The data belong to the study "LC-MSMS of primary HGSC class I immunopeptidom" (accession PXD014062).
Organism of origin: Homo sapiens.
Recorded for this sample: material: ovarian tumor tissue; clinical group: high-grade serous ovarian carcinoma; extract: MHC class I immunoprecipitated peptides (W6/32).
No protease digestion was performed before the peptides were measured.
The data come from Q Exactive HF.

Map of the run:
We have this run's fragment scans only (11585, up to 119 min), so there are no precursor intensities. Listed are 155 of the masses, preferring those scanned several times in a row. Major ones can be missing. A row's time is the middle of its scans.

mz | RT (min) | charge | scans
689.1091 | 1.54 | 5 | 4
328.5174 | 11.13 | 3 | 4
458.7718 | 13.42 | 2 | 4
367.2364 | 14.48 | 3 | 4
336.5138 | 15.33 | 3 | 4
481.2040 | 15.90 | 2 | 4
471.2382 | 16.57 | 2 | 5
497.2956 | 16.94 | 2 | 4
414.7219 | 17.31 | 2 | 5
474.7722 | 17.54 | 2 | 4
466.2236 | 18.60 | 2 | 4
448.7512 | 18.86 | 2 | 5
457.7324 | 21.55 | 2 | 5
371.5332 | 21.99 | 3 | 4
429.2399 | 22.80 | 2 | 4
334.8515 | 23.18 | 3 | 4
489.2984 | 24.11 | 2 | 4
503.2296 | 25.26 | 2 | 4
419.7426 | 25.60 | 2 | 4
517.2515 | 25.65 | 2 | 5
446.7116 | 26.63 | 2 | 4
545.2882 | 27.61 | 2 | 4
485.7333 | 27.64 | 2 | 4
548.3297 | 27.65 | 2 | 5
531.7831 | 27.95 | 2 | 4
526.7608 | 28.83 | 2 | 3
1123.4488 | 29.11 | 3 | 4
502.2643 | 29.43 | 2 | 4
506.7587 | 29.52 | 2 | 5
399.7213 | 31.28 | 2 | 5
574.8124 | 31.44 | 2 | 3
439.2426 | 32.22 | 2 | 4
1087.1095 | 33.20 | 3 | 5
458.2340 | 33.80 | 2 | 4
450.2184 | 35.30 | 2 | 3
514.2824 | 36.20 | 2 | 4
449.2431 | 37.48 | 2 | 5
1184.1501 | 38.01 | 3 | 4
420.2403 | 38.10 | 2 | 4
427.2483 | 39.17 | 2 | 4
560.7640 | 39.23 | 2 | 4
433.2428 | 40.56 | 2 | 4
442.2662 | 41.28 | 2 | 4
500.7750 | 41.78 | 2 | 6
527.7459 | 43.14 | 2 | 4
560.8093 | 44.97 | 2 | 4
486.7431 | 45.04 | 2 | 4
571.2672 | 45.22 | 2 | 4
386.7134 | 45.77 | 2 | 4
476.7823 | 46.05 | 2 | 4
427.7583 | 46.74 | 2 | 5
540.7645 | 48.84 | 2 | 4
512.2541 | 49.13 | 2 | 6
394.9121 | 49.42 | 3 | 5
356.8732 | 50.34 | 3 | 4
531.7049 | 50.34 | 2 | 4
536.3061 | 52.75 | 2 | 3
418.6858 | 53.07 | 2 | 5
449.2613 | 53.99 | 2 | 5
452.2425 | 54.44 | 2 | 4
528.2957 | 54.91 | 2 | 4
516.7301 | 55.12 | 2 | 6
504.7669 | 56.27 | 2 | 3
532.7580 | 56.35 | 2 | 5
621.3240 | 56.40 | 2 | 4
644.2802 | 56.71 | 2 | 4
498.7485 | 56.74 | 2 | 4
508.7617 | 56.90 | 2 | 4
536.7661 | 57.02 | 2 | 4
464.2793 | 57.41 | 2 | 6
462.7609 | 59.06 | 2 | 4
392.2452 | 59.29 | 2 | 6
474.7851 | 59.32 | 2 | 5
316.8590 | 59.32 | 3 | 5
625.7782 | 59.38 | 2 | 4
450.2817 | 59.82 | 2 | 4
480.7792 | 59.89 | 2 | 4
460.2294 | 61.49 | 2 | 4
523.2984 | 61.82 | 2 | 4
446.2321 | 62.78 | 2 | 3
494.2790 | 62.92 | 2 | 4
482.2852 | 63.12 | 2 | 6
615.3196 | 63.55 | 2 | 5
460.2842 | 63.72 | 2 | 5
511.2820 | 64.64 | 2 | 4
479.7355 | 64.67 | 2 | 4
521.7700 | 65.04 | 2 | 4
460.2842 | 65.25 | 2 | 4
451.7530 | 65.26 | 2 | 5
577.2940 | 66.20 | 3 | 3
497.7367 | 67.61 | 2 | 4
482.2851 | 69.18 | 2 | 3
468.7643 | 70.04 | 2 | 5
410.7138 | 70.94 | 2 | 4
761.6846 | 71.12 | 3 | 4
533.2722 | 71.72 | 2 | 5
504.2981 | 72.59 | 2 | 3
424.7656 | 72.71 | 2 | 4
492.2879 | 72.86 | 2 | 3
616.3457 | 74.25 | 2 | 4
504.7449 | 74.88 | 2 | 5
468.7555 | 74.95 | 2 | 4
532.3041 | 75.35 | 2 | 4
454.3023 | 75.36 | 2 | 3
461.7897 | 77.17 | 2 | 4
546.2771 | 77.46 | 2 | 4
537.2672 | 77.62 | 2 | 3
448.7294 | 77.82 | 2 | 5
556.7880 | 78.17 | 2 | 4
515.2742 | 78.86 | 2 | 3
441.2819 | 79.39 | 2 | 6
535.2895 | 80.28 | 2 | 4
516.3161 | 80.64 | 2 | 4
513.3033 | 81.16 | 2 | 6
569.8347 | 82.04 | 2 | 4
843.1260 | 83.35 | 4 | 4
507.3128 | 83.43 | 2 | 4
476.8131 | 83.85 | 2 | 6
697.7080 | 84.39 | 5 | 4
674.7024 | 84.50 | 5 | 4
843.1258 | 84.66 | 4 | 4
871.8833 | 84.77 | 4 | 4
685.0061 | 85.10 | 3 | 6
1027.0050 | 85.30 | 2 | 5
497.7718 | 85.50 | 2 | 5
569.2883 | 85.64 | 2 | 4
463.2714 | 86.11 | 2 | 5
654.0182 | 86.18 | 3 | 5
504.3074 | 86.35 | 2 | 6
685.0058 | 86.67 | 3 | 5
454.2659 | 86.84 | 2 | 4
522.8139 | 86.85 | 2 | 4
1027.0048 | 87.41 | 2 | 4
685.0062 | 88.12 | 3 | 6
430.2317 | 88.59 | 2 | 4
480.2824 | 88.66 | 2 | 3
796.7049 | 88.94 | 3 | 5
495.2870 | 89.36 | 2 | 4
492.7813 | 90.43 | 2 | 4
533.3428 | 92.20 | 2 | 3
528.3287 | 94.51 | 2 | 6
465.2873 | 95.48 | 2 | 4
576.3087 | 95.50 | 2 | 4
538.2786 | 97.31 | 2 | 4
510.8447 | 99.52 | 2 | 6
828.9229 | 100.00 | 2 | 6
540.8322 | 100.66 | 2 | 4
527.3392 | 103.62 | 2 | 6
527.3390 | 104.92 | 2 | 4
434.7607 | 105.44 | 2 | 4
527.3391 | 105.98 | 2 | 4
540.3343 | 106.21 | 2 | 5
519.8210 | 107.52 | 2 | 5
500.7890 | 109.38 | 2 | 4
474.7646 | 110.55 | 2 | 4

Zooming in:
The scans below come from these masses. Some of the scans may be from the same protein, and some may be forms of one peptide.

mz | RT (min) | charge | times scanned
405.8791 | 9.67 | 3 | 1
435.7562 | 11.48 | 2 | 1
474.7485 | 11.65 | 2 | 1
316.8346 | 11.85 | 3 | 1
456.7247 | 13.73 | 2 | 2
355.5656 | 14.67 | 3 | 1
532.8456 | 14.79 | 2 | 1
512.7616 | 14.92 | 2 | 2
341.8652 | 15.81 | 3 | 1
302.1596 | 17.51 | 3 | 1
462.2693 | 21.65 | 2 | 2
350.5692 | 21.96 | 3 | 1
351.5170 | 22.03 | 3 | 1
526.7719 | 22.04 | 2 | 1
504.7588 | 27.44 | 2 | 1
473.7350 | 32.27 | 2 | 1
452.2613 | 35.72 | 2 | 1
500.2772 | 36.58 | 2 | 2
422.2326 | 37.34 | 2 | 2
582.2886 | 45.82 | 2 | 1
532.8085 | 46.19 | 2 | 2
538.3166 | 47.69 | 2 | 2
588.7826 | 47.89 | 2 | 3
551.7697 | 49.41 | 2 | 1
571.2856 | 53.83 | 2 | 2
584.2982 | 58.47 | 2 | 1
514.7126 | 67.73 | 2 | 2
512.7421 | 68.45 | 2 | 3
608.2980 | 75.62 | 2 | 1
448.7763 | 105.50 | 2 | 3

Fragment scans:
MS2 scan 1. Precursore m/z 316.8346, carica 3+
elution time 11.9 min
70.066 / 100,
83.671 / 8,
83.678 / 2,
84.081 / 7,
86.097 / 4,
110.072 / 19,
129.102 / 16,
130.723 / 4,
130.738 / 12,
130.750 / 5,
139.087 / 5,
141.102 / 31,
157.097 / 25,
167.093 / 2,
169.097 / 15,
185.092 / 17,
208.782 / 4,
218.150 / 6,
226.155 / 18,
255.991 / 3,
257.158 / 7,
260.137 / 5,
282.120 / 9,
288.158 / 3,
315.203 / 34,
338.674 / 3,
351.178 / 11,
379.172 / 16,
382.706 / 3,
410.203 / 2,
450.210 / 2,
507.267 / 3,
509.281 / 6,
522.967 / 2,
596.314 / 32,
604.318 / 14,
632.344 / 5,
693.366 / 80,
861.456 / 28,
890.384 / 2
Suggested sequence: SPAPSGHPKA (0.99)
From: Opioid growth factor receptor (OGFR, Q9NZT2)
Marked peaks:
70.066	P immonium
84.081	K-NH3 immonium
110.072	H immonium
141.102	PA-CO internal
157.097	a2
169.097	PA internal
185.092	b2
218.150	y2
226.155	PK internal
282.120	SGH internal
315.203	y3
338.674	y7-NH3++
379.172	PSGH internal
382.706	y8++
410.203	PAPSG internal
509.281	y5
596.314	y6
604.318	PSGHPK internal
693.366	y7
861.456	y9

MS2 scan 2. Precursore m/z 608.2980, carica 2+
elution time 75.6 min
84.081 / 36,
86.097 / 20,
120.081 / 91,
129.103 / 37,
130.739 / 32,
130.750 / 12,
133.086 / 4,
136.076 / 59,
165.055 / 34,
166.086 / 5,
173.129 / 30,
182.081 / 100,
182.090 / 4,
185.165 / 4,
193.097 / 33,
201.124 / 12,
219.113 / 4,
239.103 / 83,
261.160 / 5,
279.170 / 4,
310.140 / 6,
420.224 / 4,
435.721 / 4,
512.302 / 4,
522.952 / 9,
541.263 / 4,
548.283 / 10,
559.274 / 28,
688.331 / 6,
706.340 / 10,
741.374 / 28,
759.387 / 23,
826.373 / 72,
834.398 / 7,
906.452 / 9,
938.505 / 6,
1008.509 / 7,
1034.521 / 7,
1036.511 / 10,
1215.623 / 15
Suggested sequence: TVKDDLSFAGY (0.95)
From: Twinfilin-2 (TWF2, Q6IBS0)
Marked peaks:
84.081	K-NH3 immonium
86.097	L/I immonium
120.081	F immonium
136.076	Y immonium
173.129	a2
182.081	y1
201.124	b2
219.113	FA internal
239.103	y2
310.140	y3
541.263	b5-H2O
559.274	b5
741.374	b7-H2O
759.387	b7
906.452	b8
1034.521	b10

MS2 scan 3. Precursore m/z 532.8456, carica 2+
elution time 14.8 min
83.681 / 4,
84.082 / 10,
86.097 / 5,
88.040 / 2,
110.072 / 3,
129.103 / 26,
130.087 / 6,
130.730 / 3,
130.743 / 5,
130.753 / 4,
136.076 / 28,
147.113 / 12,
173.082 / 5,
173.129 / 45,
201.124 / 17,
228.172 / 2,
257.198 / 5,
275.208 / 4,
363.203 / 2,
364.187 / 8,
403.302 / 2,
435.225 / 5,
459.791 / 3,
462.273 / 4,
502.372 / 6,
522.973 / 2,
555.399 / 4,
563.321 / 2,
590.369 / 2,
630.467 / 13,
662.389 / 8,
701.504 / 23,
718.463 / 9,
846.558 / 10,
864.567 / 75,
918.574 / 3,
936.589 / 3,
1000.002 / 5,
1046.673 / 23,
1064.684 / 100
Suggested sequence: SLYAKVKKK (0.99)
From: Tensin-1 (TNS1, Q9HBL0)
Marked peaks:
84.082	K-NH3 immonium
86.097	L/I immonium
129.103	y1-H2O
130.087	y1-NH3
136.076	Y immonium
147.113	y1
173.129	a2
201.124	b2
228.172	KV internal
257.198	y2-H2O
275.208	y2
363.203	YAK internal
364.187	b3
403.302	y3
435.225	b4
459.791	b8++
462.273	YAKV internal
502.372	y4
563.321	b5
630.467	y5
662.389	b6
701.504	y6
864.567	y7
918.574	b8
1064.684	prec

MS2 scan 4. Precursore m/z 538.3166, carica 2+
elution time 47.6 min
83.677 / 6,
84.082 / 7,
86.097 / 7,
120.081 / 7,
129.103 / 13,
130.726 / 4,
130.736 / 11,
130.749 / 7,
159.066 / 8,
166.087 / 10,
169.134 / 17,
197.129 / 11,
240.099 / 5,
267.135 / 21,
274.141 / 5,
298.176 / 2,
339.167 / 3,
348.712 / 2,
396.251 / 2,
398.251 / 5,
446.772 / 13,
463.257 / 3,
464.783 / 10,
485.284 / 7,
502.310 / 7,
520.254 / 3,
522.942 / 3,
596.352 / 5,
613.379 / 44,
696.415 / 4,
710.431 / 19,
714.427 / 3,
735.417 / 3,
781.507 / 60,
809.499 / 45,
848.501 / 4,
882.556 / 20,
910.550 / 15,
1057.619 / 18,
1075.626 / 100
Suggested sequence: RQLSKPVTF (0.99)
From: Cytochrome P450 4B1 (CYP4B1, P13584)
Marked peaks:
84.082	K-NH3 immonium
86.097	L/I immonium
120.081	F immonium
166.087	y1
267.135	y2
298.176	PVT internal
396.251	b7-H2O++
398.251	b3
446.772	b8-H2O++
463.257	y4
485.284	b4
596.352	b5-NH3
613.379	b5
710.431	b6
781.507	a7
809.499	b7
882.556	a8
910.550	b8
1075.626	prec

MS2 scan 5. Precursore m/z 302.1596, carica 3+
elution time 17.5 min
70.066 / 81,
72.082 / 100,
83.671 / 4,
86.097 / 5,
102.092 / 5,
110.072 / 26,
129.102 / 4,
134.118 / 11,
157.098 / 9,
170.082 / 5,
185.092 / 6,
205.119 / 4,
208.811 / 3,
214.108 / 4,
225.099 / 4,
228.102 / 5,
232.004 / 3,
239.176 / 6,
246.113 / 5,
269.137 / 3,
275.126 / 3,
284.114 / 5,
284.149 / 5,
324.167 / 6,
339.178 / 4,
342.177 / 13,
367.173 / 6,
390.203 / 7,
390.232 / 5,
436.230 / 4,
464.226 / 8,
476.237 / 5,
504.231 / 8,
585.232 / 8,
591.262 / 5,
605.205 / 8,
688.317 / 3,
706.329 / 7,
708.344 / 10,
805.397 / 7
Suggested sequence: VPSAAHHSV (0.98)
From: mRNA-decapping enzyme 1A (DCP1A, Q9NPI6)
Marked peaks:
70.066	P immonium
72.082	V immonium
110.072	H immonium
157.098	PS-CO internal
185.092	PS internal
205.119	y2
225.099	HS internal
269.137	y8+++
275.126	HH internal
324.167	y3-H2O
342.177	y3
367.173	SAAH internal
464.226	PSAAH internal
708.344	y7
805.397	y8

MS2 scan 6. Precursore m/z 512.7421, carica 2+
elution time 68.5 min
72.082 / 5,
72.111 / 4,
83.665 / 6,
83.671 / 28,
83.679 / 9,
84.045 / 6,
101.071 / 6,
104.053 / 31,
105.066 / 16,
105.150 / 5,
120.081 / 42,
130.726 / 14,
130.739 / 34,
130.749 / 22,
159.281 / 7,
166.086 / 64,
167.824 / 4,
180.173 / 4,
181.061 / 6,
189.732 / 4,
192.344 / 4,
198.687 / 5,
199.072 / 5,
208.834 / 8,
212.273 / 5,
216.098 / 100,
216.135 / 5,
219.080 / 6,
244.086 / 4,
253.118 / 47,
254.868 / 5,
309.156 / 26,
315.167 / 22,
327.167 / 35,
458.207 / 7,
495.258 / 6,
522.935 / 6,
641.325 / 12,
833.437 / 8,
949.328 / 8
Suggested sequence: SQVPTQMSF (0.99)
From: Short transient receptor potential channel 4-associated protein (TRPC4AP, Q8TEL6)
Marked peaks:
72.082	V immonium
84.045	Q-NH3 immonium
101.071	Q immonium
104.053	M immonium
120.081	F immonium
166.086	y1
199.072	b2-NH3
216.098	b2
219.080	MS internal
253.118	y2
309.156	PTQ-H2O internal
315.167	b3
327.167	PTQ internal
458.207	PTQM internal
495.258	b5-H2O
641.325	b6

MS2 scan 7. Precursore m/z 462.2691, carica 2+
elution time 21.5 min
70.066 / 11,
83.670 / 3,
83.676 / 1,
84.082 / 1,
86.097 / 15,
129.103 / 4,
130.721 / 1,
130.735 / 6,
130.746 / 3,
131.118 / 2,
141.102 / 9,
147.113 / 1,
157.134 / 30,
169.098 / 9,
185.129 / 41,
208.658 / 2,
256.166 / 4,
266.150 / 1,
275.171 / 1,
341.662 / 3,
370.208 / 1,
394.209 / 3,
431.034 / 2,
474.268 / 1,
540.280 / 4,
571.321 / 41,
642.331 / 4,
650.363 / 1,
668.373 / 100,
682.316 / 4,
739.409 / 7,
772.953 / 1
Suggested sequence: ALAPPAQQK (0.99)
From: Ski oncogene (SKI, P12755)
Marked peaks:
70.066	P immonium
84.082	K-NH3 immonium
86.097	L/I immonium
129.103	y1-H2O
141.102	AP-CO internal
147.113	y1
157.134	a2
169.098	AP internal
185.129	b2
256.166	b3
266.150	APP internal
275.171	y2
370.208	y7++
394.209	PPAQ internal
474.268	y4
571.321	y5
668.373	y6
739.409	y7

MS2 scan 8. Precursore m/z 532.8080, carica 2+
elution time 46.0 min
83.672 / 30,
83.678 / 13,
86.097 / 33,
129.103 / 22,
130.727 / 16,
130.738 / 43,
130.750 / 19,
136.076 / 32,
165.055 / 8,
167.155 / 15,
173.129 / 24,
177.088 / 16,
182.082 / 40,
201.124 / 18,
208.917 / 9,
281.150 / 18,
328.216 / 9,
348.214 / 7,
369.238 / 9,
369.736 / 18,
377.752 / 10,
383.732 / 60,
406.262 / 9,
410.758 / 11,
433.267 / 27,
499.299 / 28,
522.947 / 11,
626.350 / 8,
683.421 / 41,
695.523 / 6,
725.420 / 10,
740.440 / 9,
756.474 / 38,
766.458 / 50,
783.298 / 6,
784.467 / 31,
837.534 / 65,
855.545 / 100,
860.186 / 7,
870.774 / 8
Suggested sequence: RVKDLATVY (0.98)
From: Apolipoprotein A-I (APOA1, P02647)
Marked peaks:
86.097	L/I immonium
136.076	Y immonium
182.082	y1
281.150	y2
383.732	b7-H2O++
433.267	b8-H2O++
499.299	b4
683.421	b6
756.474	a7
766.458	b7-H2O
784.467	b7

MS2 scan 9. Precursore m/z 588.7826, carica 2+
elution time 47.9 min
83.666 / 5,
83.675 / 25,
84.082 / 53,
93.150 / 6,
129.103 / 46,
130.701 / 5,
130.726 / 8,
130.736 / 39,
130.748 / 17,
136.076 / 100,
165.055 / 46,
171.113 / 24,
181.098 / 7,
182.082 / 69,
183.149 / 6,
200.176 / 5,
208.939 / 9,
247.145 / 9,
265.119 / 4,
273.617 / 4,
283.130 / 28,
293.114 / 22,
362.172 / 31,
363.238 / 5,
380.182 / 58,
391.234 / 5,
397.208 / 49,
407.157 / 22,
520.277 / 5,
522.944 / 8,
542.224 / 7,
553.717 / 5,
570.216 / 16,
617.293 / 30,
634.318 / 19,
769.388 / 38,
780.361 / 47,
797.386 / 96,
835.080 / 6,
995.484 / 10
Suggested sequence: KVYENYPTY (0.99)
From: Protein DEK (DEK, P35659)
Marked peaks:
84.082	K-NH3 immonium
136.076	Y immonium
182.082	y1
200.176	a2
265.119	y2-H2O
283.130	y2
293.114	YE internal
362.172	y3-H2O
363.238	a3
380.182	y3
391.234	b3
407.157	YEN internal
520.277	b4
570.216	YENY internal
617.293	b5-NH3
634.318	b5
769.388	a6
780.361	b6-NH3
797.386	b6
995.484	b8

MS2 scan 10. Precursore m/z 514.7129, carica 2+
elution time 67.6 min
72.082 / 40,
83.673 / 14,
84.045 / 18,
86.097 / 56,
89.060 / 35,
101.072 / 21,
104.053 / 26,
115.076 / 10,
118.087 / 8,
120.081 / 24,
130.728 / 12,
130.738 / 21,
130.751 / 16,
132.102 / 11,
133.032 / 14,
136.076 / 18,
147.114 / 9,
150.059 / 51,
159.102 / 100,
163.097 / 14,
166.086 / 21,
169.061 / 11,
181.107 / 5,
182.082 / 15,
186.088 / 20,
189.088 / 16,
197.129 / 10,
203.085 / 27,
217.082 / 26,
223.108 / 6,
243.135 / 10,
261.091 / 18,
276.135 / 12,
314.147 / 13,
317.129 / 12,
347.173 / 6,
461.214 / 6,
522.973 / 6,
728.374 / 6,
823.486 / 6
Suggested sequence: GQQFAMSEM (0.99)
From: Cytochrome P450 4B1 (CYP4B1, P13584)
Marked peaks:
84.045	E-H2O immonium
101.072	Q immonium
104.053	M immonium
120.081	F immonium
150.059	y1
169.061	b2-NH3
186.088	b2
261.091	y2-H2O
314.147	b3
347.173	QFA internal
461.214	b4

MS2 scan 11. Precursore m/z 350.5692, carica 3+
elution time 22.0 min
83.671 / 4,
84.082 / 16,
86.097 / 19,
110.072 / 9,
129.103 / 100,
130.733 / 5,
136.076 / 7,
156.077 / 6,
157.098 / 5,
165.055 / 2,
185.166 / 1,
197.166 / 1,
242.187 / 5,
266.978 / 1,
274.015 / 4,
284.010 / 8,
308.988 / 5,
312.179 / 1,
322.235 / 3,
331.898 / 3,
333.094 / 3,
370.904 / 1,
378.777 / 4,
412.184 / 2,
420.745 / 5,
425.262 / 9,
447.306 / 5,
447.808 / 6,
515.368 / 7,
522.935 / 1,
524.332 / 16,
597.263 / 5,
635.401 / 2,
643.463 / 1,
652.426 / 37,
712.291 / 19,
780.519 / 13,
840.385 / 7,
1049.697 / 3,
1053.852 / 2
Suggested sequence: GVLKKVIRH (0.99)
From: Tenascin (TNC, P24821)
Marked peaks:
84.082	K-NH3 immonium
86.097	L/I immonium
110.072	H immonium
129.103	a2
156.077	y1
157.098	b2
242.187	a3
312.179	y2
425.262	y3
447.306	y7++
524.332	y4
635.401	y5-NH3
652.426	y5
780.519	y6
1049.697	prec

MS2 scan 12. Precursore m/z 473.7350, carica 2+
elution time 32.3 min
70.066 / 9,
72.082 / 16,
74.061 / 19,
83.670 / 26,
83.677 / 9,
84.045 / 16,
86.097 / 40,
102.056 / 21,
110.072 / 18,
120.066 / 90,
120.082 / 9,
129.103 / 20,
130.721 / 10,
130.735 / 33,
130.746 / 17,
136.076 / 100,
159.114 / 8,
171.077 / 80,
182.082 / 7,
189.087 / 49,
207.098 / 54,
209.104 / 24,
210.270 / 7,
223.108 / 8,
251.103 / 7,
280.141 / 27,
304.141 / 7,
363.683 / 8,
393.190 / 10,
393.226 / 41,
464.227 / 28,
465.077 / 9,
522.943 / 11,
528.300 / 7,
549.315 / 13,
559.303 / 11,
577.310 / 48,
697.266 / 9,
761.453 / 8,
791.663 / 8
Suggested sequence: SPHAAIYST (0.99)
From: Gamma-adducin (ADD3, Q9UEY8)
Marked peaks:
70.066	P immonium
74.061	T immonium
86.097	L/I immonium
102.056	y1-H2O
110.072	H immonium
120.066	y1
136.076	Y immonium
189.087	y2-H2O
207.098	y2
209.104	HA internal
223.108	YS-CO internal
251.103	YS internal
280.141	HAA internal
304.141	b3-H2O
393.190	b4
393.226	HAAI internal
464.227	b5
549.315	a6
559.303	b6-H2O
577.310	b6

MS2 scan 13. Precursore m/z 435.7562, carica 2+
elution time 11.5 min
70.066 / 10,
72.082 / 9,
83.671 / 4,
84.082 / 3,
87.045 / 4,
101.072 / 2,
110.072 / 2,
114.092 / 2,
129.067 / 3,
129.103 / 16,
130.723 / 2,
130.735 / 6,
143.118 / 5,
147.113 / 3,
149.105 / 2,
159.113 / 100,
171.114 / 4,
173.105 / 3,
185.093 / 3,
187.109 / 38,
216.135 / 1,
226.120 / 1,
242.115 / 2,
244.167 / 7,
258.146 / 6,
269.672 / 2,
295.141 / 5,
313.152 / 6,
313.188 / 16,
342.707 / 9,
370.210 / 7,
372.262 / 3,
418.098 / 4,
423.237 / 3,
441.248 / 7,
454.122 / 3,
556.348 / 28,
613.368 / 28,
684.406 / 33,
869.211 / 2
Suggested sequence: SVAGPSKPK (0.99)
From: Paternally-expressed gene 3 protein (PEG3, Q9GZU2)
Marked peaks:
70.066	P immonium
72.082	V immonium
84.082	K-NH3 immonium
101.072	AG-CO internal
129.067	AG internal
129.103	y1-H2O
143.118	VA-CO internal
147.113	y1
159.113	a2
171.114	VA internal
185.093	PS internal
187.109	b2
216.135	SK internal
226.120	AGP internal
242.115	GPS internal
244.167	y2
258.146	b3
269.672	y5-H2O++
313.152	AGPS internal
313.188	PSK internal
342.707	y7++
370.210	GPSK internal
372.262	y3
556.348	y5
613.368	y6
684.406	y7

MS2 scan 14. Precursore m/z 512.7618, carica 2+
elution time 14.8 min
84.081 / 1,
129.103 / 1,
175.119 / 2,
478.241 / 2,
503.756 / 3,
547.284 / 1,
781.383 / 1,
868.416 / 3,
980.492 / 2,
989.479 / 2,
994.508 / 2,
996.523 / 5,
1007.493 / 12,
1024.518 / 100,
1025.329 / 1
Suggested sequence: RSAYPSTSR (0.90)
From: Paternally-expressed gene 3 protein (PEG3, Q9GZU2)
Marked peaks:
175.119	y1
478.241	b4
503.756	prec-H2O++
547.284	y5
781.383	y7
868.416	y8
1024.518	prec

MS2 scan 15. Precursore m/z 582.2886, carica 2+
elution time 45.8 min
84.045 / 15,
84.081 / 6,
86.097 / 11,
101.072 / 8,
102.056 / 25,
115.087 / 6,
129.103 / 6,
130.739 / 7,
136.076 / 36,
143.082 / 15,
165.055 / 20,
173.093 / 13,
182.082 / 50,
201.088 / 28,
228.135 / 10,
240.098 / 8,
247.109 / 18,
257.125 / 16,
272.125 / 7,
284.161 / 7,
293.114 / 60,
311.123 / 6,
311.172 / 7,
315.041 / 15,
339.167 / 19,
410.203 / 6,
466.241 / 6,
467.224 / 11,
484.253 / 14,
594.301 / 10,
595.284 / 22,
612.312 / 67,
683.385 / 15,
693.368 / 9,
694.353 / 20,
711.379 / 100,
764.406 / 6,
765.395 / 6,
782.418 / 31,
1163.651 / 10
Suggested sequence: QQVQQVAAEY (0.99)
From: Probable ATP-dependent RNA helicase DDX5 (DDX5, P17844)
Marked peaks:
84.045	E-H2O immonium
101.072	a1
102.056	E immonium
115.087	AA-CO internal
136.076	Y immonium
143.082	AA internal
173.093	AE-CO internal
182.082	y1
201.088	AE internal
228.135	QV internal
240.098	b2-NH3
257.125	b2
272.125	AAE internal
293.114	y2-H2O
311.123	y2
339.167	b3-NH3
466.241	b4-H2O
467.224	b4-NH3
484.253	b4
594.301	b5-H2O
595.284	b5-NH3
612.312	b5
683.385	a6
693.368	b6-H2O
694.353	b6-NH3
711.379	b6
764.406	b7-H2O
765.395	b7-NH3
782.418	b7

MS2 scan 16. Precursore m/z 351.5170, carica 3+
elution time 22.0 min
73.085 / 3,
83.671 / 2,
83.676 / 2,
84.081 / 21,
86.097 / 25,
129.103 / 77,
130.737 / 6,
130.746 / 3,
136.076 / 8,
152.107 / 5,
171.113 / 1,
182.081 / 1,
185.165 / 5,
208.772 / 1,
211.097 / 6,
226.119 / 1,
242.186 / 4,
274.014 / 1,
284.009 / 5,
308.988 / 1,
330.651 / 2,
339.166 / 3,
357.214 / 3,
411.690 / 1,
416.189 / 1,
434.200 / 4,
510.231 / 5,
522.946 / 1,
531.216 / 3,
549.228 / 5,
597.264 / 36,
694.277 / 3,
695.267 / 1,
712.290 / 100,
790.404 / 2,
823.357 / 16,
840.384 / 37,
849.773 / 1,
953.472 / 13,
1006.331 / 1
Suggested sequence: VLKDSGRDY (0.99)
From: Apolipoprotein A-I (APOA1, P02647)
Marked peaks:
84.081	K-NH3 immonium
86.097	L/I immonium
136.076	Y immonium
182.081	y1
185.165	a2
242.186	LK internal
357.214	LKD internal
411.690	y7-H2O++
416.189	DSGR internal
510.231	y4
597.264	y5
694.277	y6-H2O
695.267	y6-NH3
712.290	y6
823.357	y7-NH3
840.384	y7
953.472	y8

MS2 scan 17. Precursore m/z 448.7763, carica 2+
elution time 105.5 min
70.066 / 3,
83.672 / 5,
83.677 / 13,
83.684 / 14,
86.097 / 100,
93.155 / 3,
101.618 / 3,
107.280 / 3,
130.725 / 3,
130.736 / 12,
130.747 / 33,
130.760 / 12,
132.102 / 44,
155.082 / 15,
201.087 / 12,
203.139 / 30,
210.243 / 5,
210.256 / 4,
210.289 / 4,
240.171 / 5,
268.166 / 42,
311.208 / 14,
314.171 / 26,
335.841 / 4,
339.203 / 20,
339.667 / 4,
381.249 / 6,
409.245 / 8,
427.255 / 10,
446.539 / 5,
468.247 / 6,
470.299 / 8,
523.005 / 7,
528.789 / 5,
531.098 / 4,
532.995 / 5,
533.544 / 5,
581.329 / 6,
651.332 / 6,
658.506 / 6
Suggested sequence: EAIIPGLAL (0.99)
From: Paternally-expressed gene 3 protein (PEG3, Q9GZU2)
Marked peaks:
70.066	P immonium
86.097	L/I immonium
132.102	y1
155.082	PG internal
201.087	b2
203.139	y2
268.166	IPG internal
314.171	b3
339.203	PGLA internal
381.249	IIPG internal
409.245	b4-H2O
427.255	b4
470.299	y5
581.329	b6

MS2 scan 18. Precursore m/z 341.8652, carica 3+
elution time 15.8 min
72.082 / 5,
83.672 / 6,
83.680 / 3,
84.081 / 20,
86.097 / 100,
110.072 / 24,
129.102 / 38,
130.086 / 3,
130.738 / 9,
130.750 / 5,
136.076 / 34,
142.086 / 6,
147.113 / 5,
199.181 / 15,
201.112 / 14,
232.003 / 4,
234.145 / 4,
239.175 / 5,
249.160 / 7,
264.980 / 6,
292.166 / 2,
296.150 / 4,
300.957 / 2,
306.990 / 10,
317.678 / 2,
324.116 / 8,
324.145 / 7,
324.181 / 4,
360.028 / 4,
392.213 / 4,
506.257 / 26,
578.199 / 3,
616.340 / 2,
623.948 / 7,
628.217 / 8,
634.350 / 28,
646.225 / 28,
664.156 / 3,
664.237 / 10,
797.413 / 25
Suggested sequence: IIYKNGTSK (0.99)
From: Scinderin (SCIN, Q9Y6U3)
Marked peaks:
84.081	K-NH3 immonium
86.097	L/I immonium
129.102	y1-H2O
130.086	y1-NH3
136.076	Y immonium
147.113	y1
199.181	a2
234.145	y2
292.166	YK internal
317.678	y6++
392.213	y4
506.257	y5
616.340	y6-H2O
634.350	y6
797.413	y7

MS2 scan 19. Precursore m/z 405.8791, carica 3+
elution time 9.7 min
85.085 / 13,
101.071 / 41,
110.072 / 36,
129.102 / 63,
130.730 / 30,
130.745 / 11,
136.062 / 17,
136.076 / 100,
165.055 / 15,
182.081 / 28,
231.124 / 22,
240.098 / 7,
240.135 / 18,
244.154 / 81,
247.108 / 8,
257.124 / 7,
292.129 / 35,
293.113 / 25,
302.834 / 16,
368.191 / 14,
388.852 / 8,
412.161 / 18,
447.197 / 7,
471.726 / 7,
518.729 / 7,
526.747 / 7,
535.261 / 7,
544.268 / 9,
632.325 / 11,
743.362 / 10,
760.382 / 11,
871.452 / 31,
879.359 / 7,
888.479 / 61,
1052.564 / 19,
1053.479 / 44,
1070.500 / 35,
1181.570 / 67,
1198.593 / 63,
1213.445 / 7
Suggested sequence: KQQQQKHQY (0.90)
From: Eukaryotic translation initiation factor 3 subunit H (EIF3H, O15372)
Marked peaks:
101.071	Q immonium
110.072	H immonium
136.076	Y immonium
182.081	y1
240.135	b2-NH3
292.129	y2-H2O
293.113	y2-NH3
368.191	b3-NH3
447.197	y3
471.726	y7-NH3++
544.268	y8++
888.479	b7-H2O
1070.500	y8-NH3

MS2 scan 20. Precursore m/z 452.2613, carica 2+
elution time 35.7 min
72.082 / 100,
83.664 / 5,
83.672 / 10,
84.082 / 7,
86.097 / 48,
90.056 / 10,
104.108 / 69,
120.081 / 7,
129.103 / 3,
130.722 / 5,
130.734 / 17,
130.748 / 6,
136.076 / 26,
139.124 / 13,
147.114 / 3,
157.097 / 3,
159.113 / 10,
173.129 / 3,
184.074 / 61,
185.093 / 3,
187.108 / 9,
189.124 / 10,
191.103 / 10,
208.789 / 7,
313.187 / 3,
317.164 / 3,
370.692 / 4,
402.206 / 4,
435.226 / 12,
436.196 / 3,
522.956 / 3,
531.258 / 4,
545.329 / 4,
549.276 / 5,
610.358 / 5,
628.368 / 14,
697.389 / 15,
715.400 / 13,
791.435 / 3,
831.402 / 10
Suggested sequence: SPKTTISVA (0.90)
From: Protein FAM98A (FAM98A, Q8NCA5)
Marked peaks:
72.082	V immonium
84.082	K-NH3 immonium
86.097	L/I immonium
90.056	y1
157.097	a2
159.113	SV-CO internal
185.093	b2
187.108	SV internal
189.124	y2
313.187	b3
610.358	b6-H2O
628.368	b6
697.389	b7-H2O
715.400	b7

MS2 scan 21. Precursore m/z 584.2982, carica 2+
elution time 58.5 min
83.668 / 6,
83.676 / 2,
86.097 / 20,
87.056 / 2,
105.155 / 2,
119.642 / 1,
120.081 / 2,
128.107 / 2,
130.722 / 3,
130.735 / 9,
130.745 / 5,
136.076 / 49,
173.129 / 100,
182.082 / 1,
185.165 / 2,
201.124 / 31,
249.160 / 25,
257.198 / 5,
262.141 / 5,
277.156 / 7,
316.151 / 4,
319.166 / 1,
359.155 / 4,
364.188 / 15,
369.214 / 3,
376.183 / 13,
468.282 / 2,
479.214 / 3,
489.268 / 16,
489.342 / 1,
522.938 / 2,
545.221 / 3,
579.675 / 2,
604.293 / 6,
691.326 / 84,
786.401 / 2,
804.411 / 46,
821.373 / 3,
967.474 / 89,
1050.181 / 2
Suggested sequence: SIYISDLNDK (0.99)
From: Paternally-expressed gene 3 protein (PEG3, Q9GZU2)
Marked peaks:
86.097	L/I immonium
87.056	N immonium
136.076	Y immonium
173.129	a2
201.124	b2
249.160	IY-CO internal
262.141	y2
277.156	IY internal
316.151	ISD internal
359.155	y3-NH3
364.188	b3
376.183	y3
479.214	YISD internal
489.268	y4
604.293	y5
691.326	y6
786.401	y7-H2O
804.411	y7
967.474	y8

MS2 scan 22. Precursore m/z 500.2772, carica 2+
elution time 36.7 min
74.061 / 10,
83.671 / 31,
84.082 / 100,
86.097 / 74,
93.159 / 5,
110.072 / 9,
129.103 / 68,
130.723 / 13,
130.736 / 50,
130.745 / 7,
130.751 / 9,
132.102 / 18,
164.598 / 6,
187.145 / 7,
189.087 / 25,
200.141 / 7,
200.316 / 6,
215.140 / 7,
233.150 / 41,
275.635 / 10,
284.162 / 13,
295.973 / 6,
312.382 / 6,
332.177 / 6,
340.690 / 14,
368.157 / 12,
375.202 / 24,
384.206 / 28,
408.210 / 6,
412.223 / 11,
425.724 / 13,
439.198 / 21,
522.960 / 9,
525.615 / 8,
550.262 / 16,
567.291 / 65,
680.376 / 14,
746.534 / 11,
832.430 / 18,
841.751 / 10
Suggested sequence: KATEHLSTL (0.90)
From: Apolipoprotein A-I (APOA1, P02647)
Marked peaks:
74.061	T immonium
84.082	K-NH3 immonium
86.097	L/I immonium
110.072	H immonium
132.102	y1
189.087	ST internal
200.141	b2
215.140	y2-H2O
233.150	y2
275.635	b5-NH3++
284.162	b3-NH3
332.177	b6-NH3++
340.690	b6++
368.157	TEH internal
375.202	b7-H2O++
384.206	b7++
412.223	b4-H2O
425.724	b8-H2O++
439.198	ATEH internal
550.262	b5-NH3
567.291	b5
680.376	b6

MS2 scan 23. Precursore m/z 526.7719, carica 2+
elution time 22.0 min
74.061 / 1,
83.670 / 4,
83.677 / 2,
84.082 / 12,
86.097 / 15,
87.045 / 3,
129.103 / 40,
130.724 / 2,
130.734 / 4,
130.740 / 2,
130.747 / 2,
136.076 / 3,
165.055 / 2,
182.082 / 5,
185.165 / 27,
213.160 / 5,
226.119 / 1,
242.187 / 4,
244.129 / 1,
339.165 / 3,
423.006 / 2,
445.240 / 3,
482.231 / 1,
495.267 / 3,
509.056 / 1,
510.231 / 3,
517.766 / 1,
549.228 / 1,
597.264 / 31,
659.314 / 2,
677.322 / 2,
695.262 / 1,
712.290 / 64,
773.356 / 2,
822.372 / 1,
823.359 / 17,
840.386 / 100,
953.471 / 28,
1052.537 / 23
Same neutral mass as scan 16, in a different charge state and at about the same time. The peaks in common include scan 16's y1, y4, y5, y6, y7 and y8.
Suggested sequence: VLKDSGRDY (0.99)
From: Apolipoprotein A-I (APOA1, P02647)
Marked peaks:
84.082	K-NH3 immonium
86.097	L/I immonium
136.076	Y immonium
182.082	y1
185.165	a2
213.160	b2
242.187	LK internal
244.129	KD internal
510.231	y4
517.766	prec-H2O++
597.264	y5
695.262	y6-NH3
712.290	y6
822.372	y7-H2O
823.359	y7-NH3
840.386	y7
953.471	y8
1052.537	prec

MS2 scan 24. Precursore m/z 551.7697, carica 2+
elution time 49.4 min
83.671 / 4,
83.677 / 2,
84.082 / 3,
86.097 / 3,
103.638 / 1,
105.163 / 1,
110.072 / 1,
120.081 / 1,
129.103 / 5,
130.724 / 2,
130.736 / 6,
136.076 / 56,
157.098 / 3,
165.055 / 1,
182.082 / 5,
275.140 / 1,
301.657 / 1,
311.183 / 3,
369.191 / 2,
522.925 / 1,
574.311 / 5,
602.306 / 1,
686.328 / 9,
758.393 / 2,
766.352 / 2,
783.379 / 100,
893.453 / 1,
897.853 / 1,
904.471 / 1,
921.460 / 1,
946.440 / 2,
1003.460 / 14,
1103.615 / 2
Suggested sequence: VGYPGRQYY (0.99)
From: Rhomboid-related protein 4 (RHBDD1, Q8TEB9)
Marked peaks:
129.103	a2
136.076	Y immonium
157.098	b2
182.082	y1
311.183	PGR internal
602.306	PGRQY internal
686.328	y5
758.393	b7
766.352	y6-NH3
783.379	y6
921.460	b8
946.440	y7
1003.460	y8

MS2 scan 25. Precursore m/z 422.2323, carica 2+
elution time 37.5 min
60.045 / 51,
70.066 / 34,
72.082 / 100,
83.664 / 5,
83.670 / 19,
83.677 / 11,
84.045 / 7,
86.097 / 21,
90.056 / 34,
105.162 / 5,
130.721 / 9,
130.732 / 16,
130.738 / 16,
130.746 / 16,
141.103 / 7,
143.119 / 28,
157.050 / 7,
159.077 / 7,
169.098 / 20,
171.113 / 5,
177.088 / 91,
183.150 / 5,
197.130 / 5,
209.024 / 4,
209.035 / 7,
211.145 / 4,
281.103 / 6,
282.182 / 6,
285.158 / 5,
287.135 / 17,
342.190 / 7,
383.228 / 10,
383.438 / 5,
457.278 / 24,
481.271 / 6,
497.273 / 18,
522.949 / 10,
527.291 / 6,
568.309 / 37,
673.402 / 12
Suggested sequence: APITGQVSA (0.99)
From: Methyl-CpG-binding domain protein 2 (MBD2, Q9UBB5)
Marked peaks:
60.045	S immonium
70.066	P immonium
72.082	V immonium
84.045	Q-NH3 immonium
86.097	L/I immonium
90.056	y1
141.103	a2
159.077	y2-H2O
169.098	b2
177.088	y2
183.150	PI-CO internal
211.145	PI internal
282.182	b3
285.158	GQV internal
287.135	TGQ internal
383.228	b4
497.273	PITGQ internal
568.309	b6

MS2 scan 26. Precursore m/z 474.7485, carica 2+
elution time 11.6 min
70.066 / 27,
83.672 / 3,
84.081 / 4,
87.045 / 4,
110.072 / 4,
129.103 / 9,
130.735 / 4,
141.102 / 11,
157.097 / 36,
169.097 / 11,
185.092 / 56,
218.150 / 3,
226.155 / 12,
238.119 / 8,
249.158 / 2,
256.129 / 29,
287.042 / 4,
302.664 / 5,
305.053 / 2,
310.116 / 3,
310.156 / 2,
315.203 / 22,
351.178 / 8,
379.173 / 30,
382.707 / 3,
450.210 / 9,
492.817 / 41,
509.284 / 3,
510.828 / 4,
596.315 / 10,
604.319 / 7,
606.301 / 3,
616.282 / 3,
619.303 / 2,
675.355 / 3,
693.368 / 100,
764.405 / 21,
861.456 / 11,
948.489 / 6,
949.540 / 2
Same neutral mass as scan 1, at another charge and at about the same time. The peaks in common include that scan's b2, y2, y3, y5, y6, y7, y8++ and y9.
Suggested sequence: SPAPSGHPKA (0.99)
From: Opioid growth factor receptor (OGFR, Q9NZT2)
Marked peaks:
70.066	P immonium
84.081	K-NH3 immonium
110.072	H immonium
141.102	PA-CO internal
157.097	a2
169.097	PA internal
185.092	b2
218.150	y2
226.155	PK internal
238.119	b3-H2O
256.129	b3
315.203	y3
379.173	PSGH internal
382.707	y8++
509.284	y5
596.315	y6
604.319	PSGHPK internal
616.282	b7-H2O
675.355	y7-H2O
693.368	y7
764.405	y8
861.456	y9
948.489	prec

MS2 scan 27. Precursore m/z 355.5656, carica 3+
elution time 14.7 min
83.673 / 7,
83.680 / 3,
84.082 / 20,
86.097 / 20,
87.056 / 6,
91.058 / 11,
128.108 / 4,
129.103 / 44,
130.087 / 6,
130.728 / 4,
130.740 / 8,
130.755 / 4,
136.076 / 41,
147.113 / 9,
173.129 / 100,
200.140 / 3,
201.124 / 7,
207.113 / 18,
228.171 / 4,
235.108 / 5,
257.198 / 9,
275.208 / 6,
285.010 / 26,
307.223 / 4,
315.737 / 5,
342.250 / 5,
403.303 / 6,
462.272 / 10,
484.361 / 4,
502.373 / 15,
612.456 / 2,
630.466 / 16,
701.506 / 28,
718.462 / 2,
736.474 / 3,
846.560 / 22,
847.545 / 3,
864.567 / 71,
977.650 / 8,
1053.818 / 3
Same neutral mass as scan 3, at another charge and at about the same time. The peaks in common include that scan's b2, y1, y2, y3, y4, y5, y6 and y7.
Suggested sequence: SLYAKVKKK (0.99)
From: Tensin-1 (TNS1, Q9HBL0)
Marked peaks:
84.082	K-NH3 immonium
86.097	L/I immonium
129.103	y1-H2O
130.087	y1-NH3
136.076	Y immonium
147.113	y1
173.129	a2
200.140	AK internal
201.124	b2
207.113	YA-CO internal
228.171	KV internal
235.108	YA internal
257.198	y2-H2O
275.208	y2
307.223	y5-NH3++
315.737	y5++
403.303	y3
462.272	YAKV internal
484.361	y4-H2O
502.373	y4
630.466	y5
701.506	y6
847.545	y7-NH3
864.567	y7
977.650	y8

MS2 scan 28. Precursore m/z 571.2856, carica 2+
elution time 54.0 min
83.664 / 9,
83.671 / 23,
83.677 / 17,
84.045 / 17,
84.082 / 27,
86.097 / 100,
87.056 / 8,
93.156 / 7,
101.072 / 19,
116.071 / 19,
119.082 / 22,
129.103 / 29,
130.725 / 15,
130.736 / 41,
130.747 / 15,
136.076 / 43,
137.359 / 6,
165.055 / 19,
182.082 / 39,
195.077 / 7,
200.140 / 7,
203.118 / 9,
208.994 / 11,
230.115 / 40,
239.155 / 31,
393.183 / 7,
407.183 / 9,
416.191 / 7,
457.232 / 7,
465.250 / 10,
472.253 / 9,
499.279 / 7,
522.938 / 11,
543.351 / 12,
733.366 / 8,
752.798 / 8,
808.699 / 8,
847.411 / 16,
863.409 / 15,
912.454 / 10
Suggested sequence: TQKNFNNLY (0.99)
From: Tripartite motif-containing protein 29 (TRIM29, Q14134)
Marked peaks:
84.045	Q-NH3 immonium
84.082	K-NH3 immonium
86.097	L/I immonium
87.056	N immonium
101.072	Q immonium
136.076	Y immonium
182.082	y1
230.115	b2
472.253	b4
733.366	b6
847.411	b7
912.454	y7

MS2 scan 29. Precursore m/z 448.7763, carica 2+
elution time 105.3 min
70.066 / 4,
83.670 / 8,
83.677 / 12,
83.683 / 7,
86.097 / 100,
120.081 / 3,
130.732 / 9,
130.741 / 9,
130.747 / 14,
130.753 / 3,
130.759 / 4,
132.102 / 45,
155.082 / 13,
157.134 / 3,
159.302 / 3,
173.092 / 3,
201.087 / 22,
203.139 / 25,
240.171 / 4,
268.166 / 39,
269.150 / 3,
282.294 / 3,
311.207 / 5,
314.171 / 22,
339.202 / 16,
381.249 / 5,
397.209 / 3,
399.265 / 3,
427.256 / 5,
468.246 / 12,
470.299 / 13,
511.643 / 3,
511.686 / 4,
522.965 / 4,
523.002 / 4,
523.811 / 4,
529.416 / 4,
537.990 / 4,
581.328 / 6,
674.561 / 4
The same precursor as scan 17 and at about the same time. The peaks in common include that scan's b2, b3, b4, b6, y1, y2 and y5.
Suggested sequence: EAIIPGLAL (0.98)
From: Paternally-expressed gene 3 protein (PEG3, Q9GZU2)
Marked peaks:
70.066	P immonium
86.097	L/I immonium
132.102	y1
155.082	PG internal
173.092	a2
201.087	b2
203.139	y2
268.166	IPG internal
314.171	b3
339.202	PGLA internal
381.249	IIPG internal
427.256	b4
470.299	y5
581.328	b6

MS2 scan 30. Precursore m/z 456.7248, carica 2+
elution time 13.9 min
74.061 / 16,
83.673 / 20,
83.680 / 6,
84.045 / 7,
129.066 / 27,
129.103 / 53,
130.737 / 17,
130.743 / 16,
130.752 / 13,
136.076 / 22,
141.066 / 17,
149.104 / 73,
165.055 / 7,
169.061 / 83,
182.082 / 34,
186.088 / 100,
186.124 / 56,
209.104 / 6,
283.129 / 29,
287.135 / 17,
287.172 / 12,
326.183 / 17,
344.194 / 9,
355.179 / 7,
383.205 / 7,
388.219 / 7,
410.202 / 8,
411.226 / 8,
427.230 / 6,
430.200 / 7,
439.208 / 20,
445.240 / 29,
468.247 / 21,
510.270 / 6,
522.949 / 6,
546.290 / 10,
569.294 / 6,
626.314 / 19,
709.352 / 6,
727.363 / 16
Suggested sequence: GQTGTGKTY (0.98)
From: Kinesin-like protein KIF3B (KIF3B, O15066) (or a close relative)
Marked peaks:
74.061	T immonium
84.045	Q-NH3 immonium
136.076	Y immonium
169.061	b2-NH3
182.082	y1
186.088	b2
186.124	GK internal
283.129	y2
287.135	b3
287.172	TGK internal
344.194	GTGK internal
355.179	y7-H2O++
388.219	TGKT internal
411.226	y3
468.247	y4
569.294	y5
626.314	y6
709.352	y7-H2O
727.363	y7

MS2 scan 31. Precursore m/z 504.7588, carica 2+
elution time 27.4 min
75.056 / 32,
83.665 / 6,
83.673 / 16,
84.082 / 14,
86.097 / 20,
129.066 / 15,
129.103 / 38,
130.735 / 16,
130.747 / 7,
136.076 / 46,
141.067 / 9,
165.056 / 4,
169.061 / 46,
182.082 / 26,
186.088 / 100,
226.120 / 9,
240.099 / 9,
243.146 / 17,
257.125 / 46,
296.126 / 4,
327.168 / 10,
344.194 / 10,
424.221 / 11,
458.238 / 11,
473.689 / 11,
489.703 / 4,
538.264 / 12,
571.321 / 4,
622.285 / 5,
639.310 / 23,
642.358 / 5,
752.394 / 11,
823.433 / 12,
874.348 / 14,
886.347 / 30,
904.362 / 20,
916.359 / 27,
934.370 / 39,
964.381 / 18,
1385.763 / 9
Suggested sequence: GQALTNKNY (0.99)
From: Ceruloplasmin (CP, P00450)
Marked peaks:
84.082	K-NH3 immonium
86.097	L/I immonium
136.076	Y immonium
169.061	b2-NH3
182.082	y1
186.088	b2
240.099	b3-NH3
243.146	NK internal
257.125	b3
296.126	y2
344.194	TNK internal
424.221	y3
458.238	TNKN internal
538.264	y4
622.285	y5-NH3
639.310	y5
752.394	y6
823.433	y7

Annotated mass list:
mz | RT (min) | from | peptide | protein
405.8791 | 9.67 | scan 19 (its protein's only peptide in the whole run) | KQQQQKHQY | EIF3H (rests on one peptide)
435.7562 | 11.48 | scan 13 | SVAGPSKPK | PEG3
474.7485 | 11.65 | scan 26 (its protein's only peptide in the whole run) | SPAPSGHPKA | OGFR (rests on one peptide)
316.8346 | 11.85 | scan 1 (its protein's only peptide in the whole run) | SPAPSGHPKA | OGFR (rests on one peptide)
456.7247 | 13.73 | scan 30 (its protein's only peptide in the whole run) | GQTGTGKTY | KIF3B (or a close relative) (rests on one peptide)
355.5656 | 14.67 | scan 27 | SLYAKVKKK | TNS1
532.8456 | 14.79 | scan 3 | SLYAKVKKK | TNS1
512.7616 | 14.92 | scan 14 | RSAYPSTSR | PEG3
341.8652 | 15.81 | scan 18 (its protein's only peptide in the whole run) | IIYKNGTSK | SCIN (rests on one peptide)
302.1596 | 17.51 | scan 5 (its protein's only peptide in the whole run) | VPSAAHHSV | DCP1A (rests on one peptide)
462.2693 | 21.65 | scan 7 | ALAPPAQQK | SKI
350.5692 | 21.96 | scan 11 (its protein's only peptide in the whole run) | GVLKKVIRH | TNC (rests on one peptide)
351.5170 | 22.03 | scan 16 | VLKDSGRDY | APOA1
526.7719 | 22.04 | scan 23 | VLKDSGRDY | APOA1
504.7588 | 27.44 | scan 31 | GQALTNKNY | CP
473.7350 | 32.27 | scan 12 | SPHAAIYST | ADD3
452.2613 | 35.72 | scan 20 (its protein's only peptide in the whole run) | SPKTTISVA | FAM98A (rests on one peptide)
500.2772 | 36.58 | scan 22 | KATEHLSTL | APOA1
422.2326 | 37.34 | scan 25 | APITGQVSA | MBD2
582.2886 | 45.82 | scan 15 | QQVQQVAAEY | DDX5
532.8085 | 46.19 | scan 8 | RVKDLATVY | APOA1
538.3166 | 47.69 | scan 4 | RQLSKPVTF | CYP4B1
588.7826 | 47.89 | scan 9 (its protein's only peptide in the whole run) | KVYENYPTY | DEK (rests on one peptide)
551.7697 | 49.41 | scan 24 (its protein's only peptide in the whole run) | VGYPGRQYY | RHBDD1 (rests on one peptide)
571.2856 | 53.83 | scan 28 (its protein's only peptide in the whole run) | TQKNFNNLY | TRIM29 (rests on one peptide)
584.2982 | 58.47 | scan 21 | SIYISDLNDK | PEG3
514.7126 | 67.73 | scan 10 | GQQFAMSEM | CYP4B1
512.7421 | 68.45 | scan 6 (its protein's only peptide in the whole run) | SQVPTQMSF | TRPC4AP (rests on one peptide)
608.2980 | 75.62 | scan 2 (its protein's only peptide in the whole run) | TVKDDLSFAGY | TWF2 (rests on one peptide)
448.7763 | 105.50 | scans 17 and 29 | EAIIPGLAL | PEG3

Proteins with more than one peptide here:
- Scans 4 and 10: 2 peptides of Cytochrome P450 4B1 (CYP4B1, P13584). These scans cover residues 385-393 and 455-463 of its 511 residues.
- Scans 8, 16, 22 and 23: 3 peptides of Apolipoprotein A-I (APOA1, P02647). These scans cover residues 34-42, 45-53 and 219-227 of its 267 residues.
- Scans 13, 14, 17, 21 and 29: 4 peptides of Paternally-expressed gene 3 protein (PEG3, Q9GZU2). These scans cover residues 279-287, 792-800, 862-871 and 1261-1269 of its 1588 residues.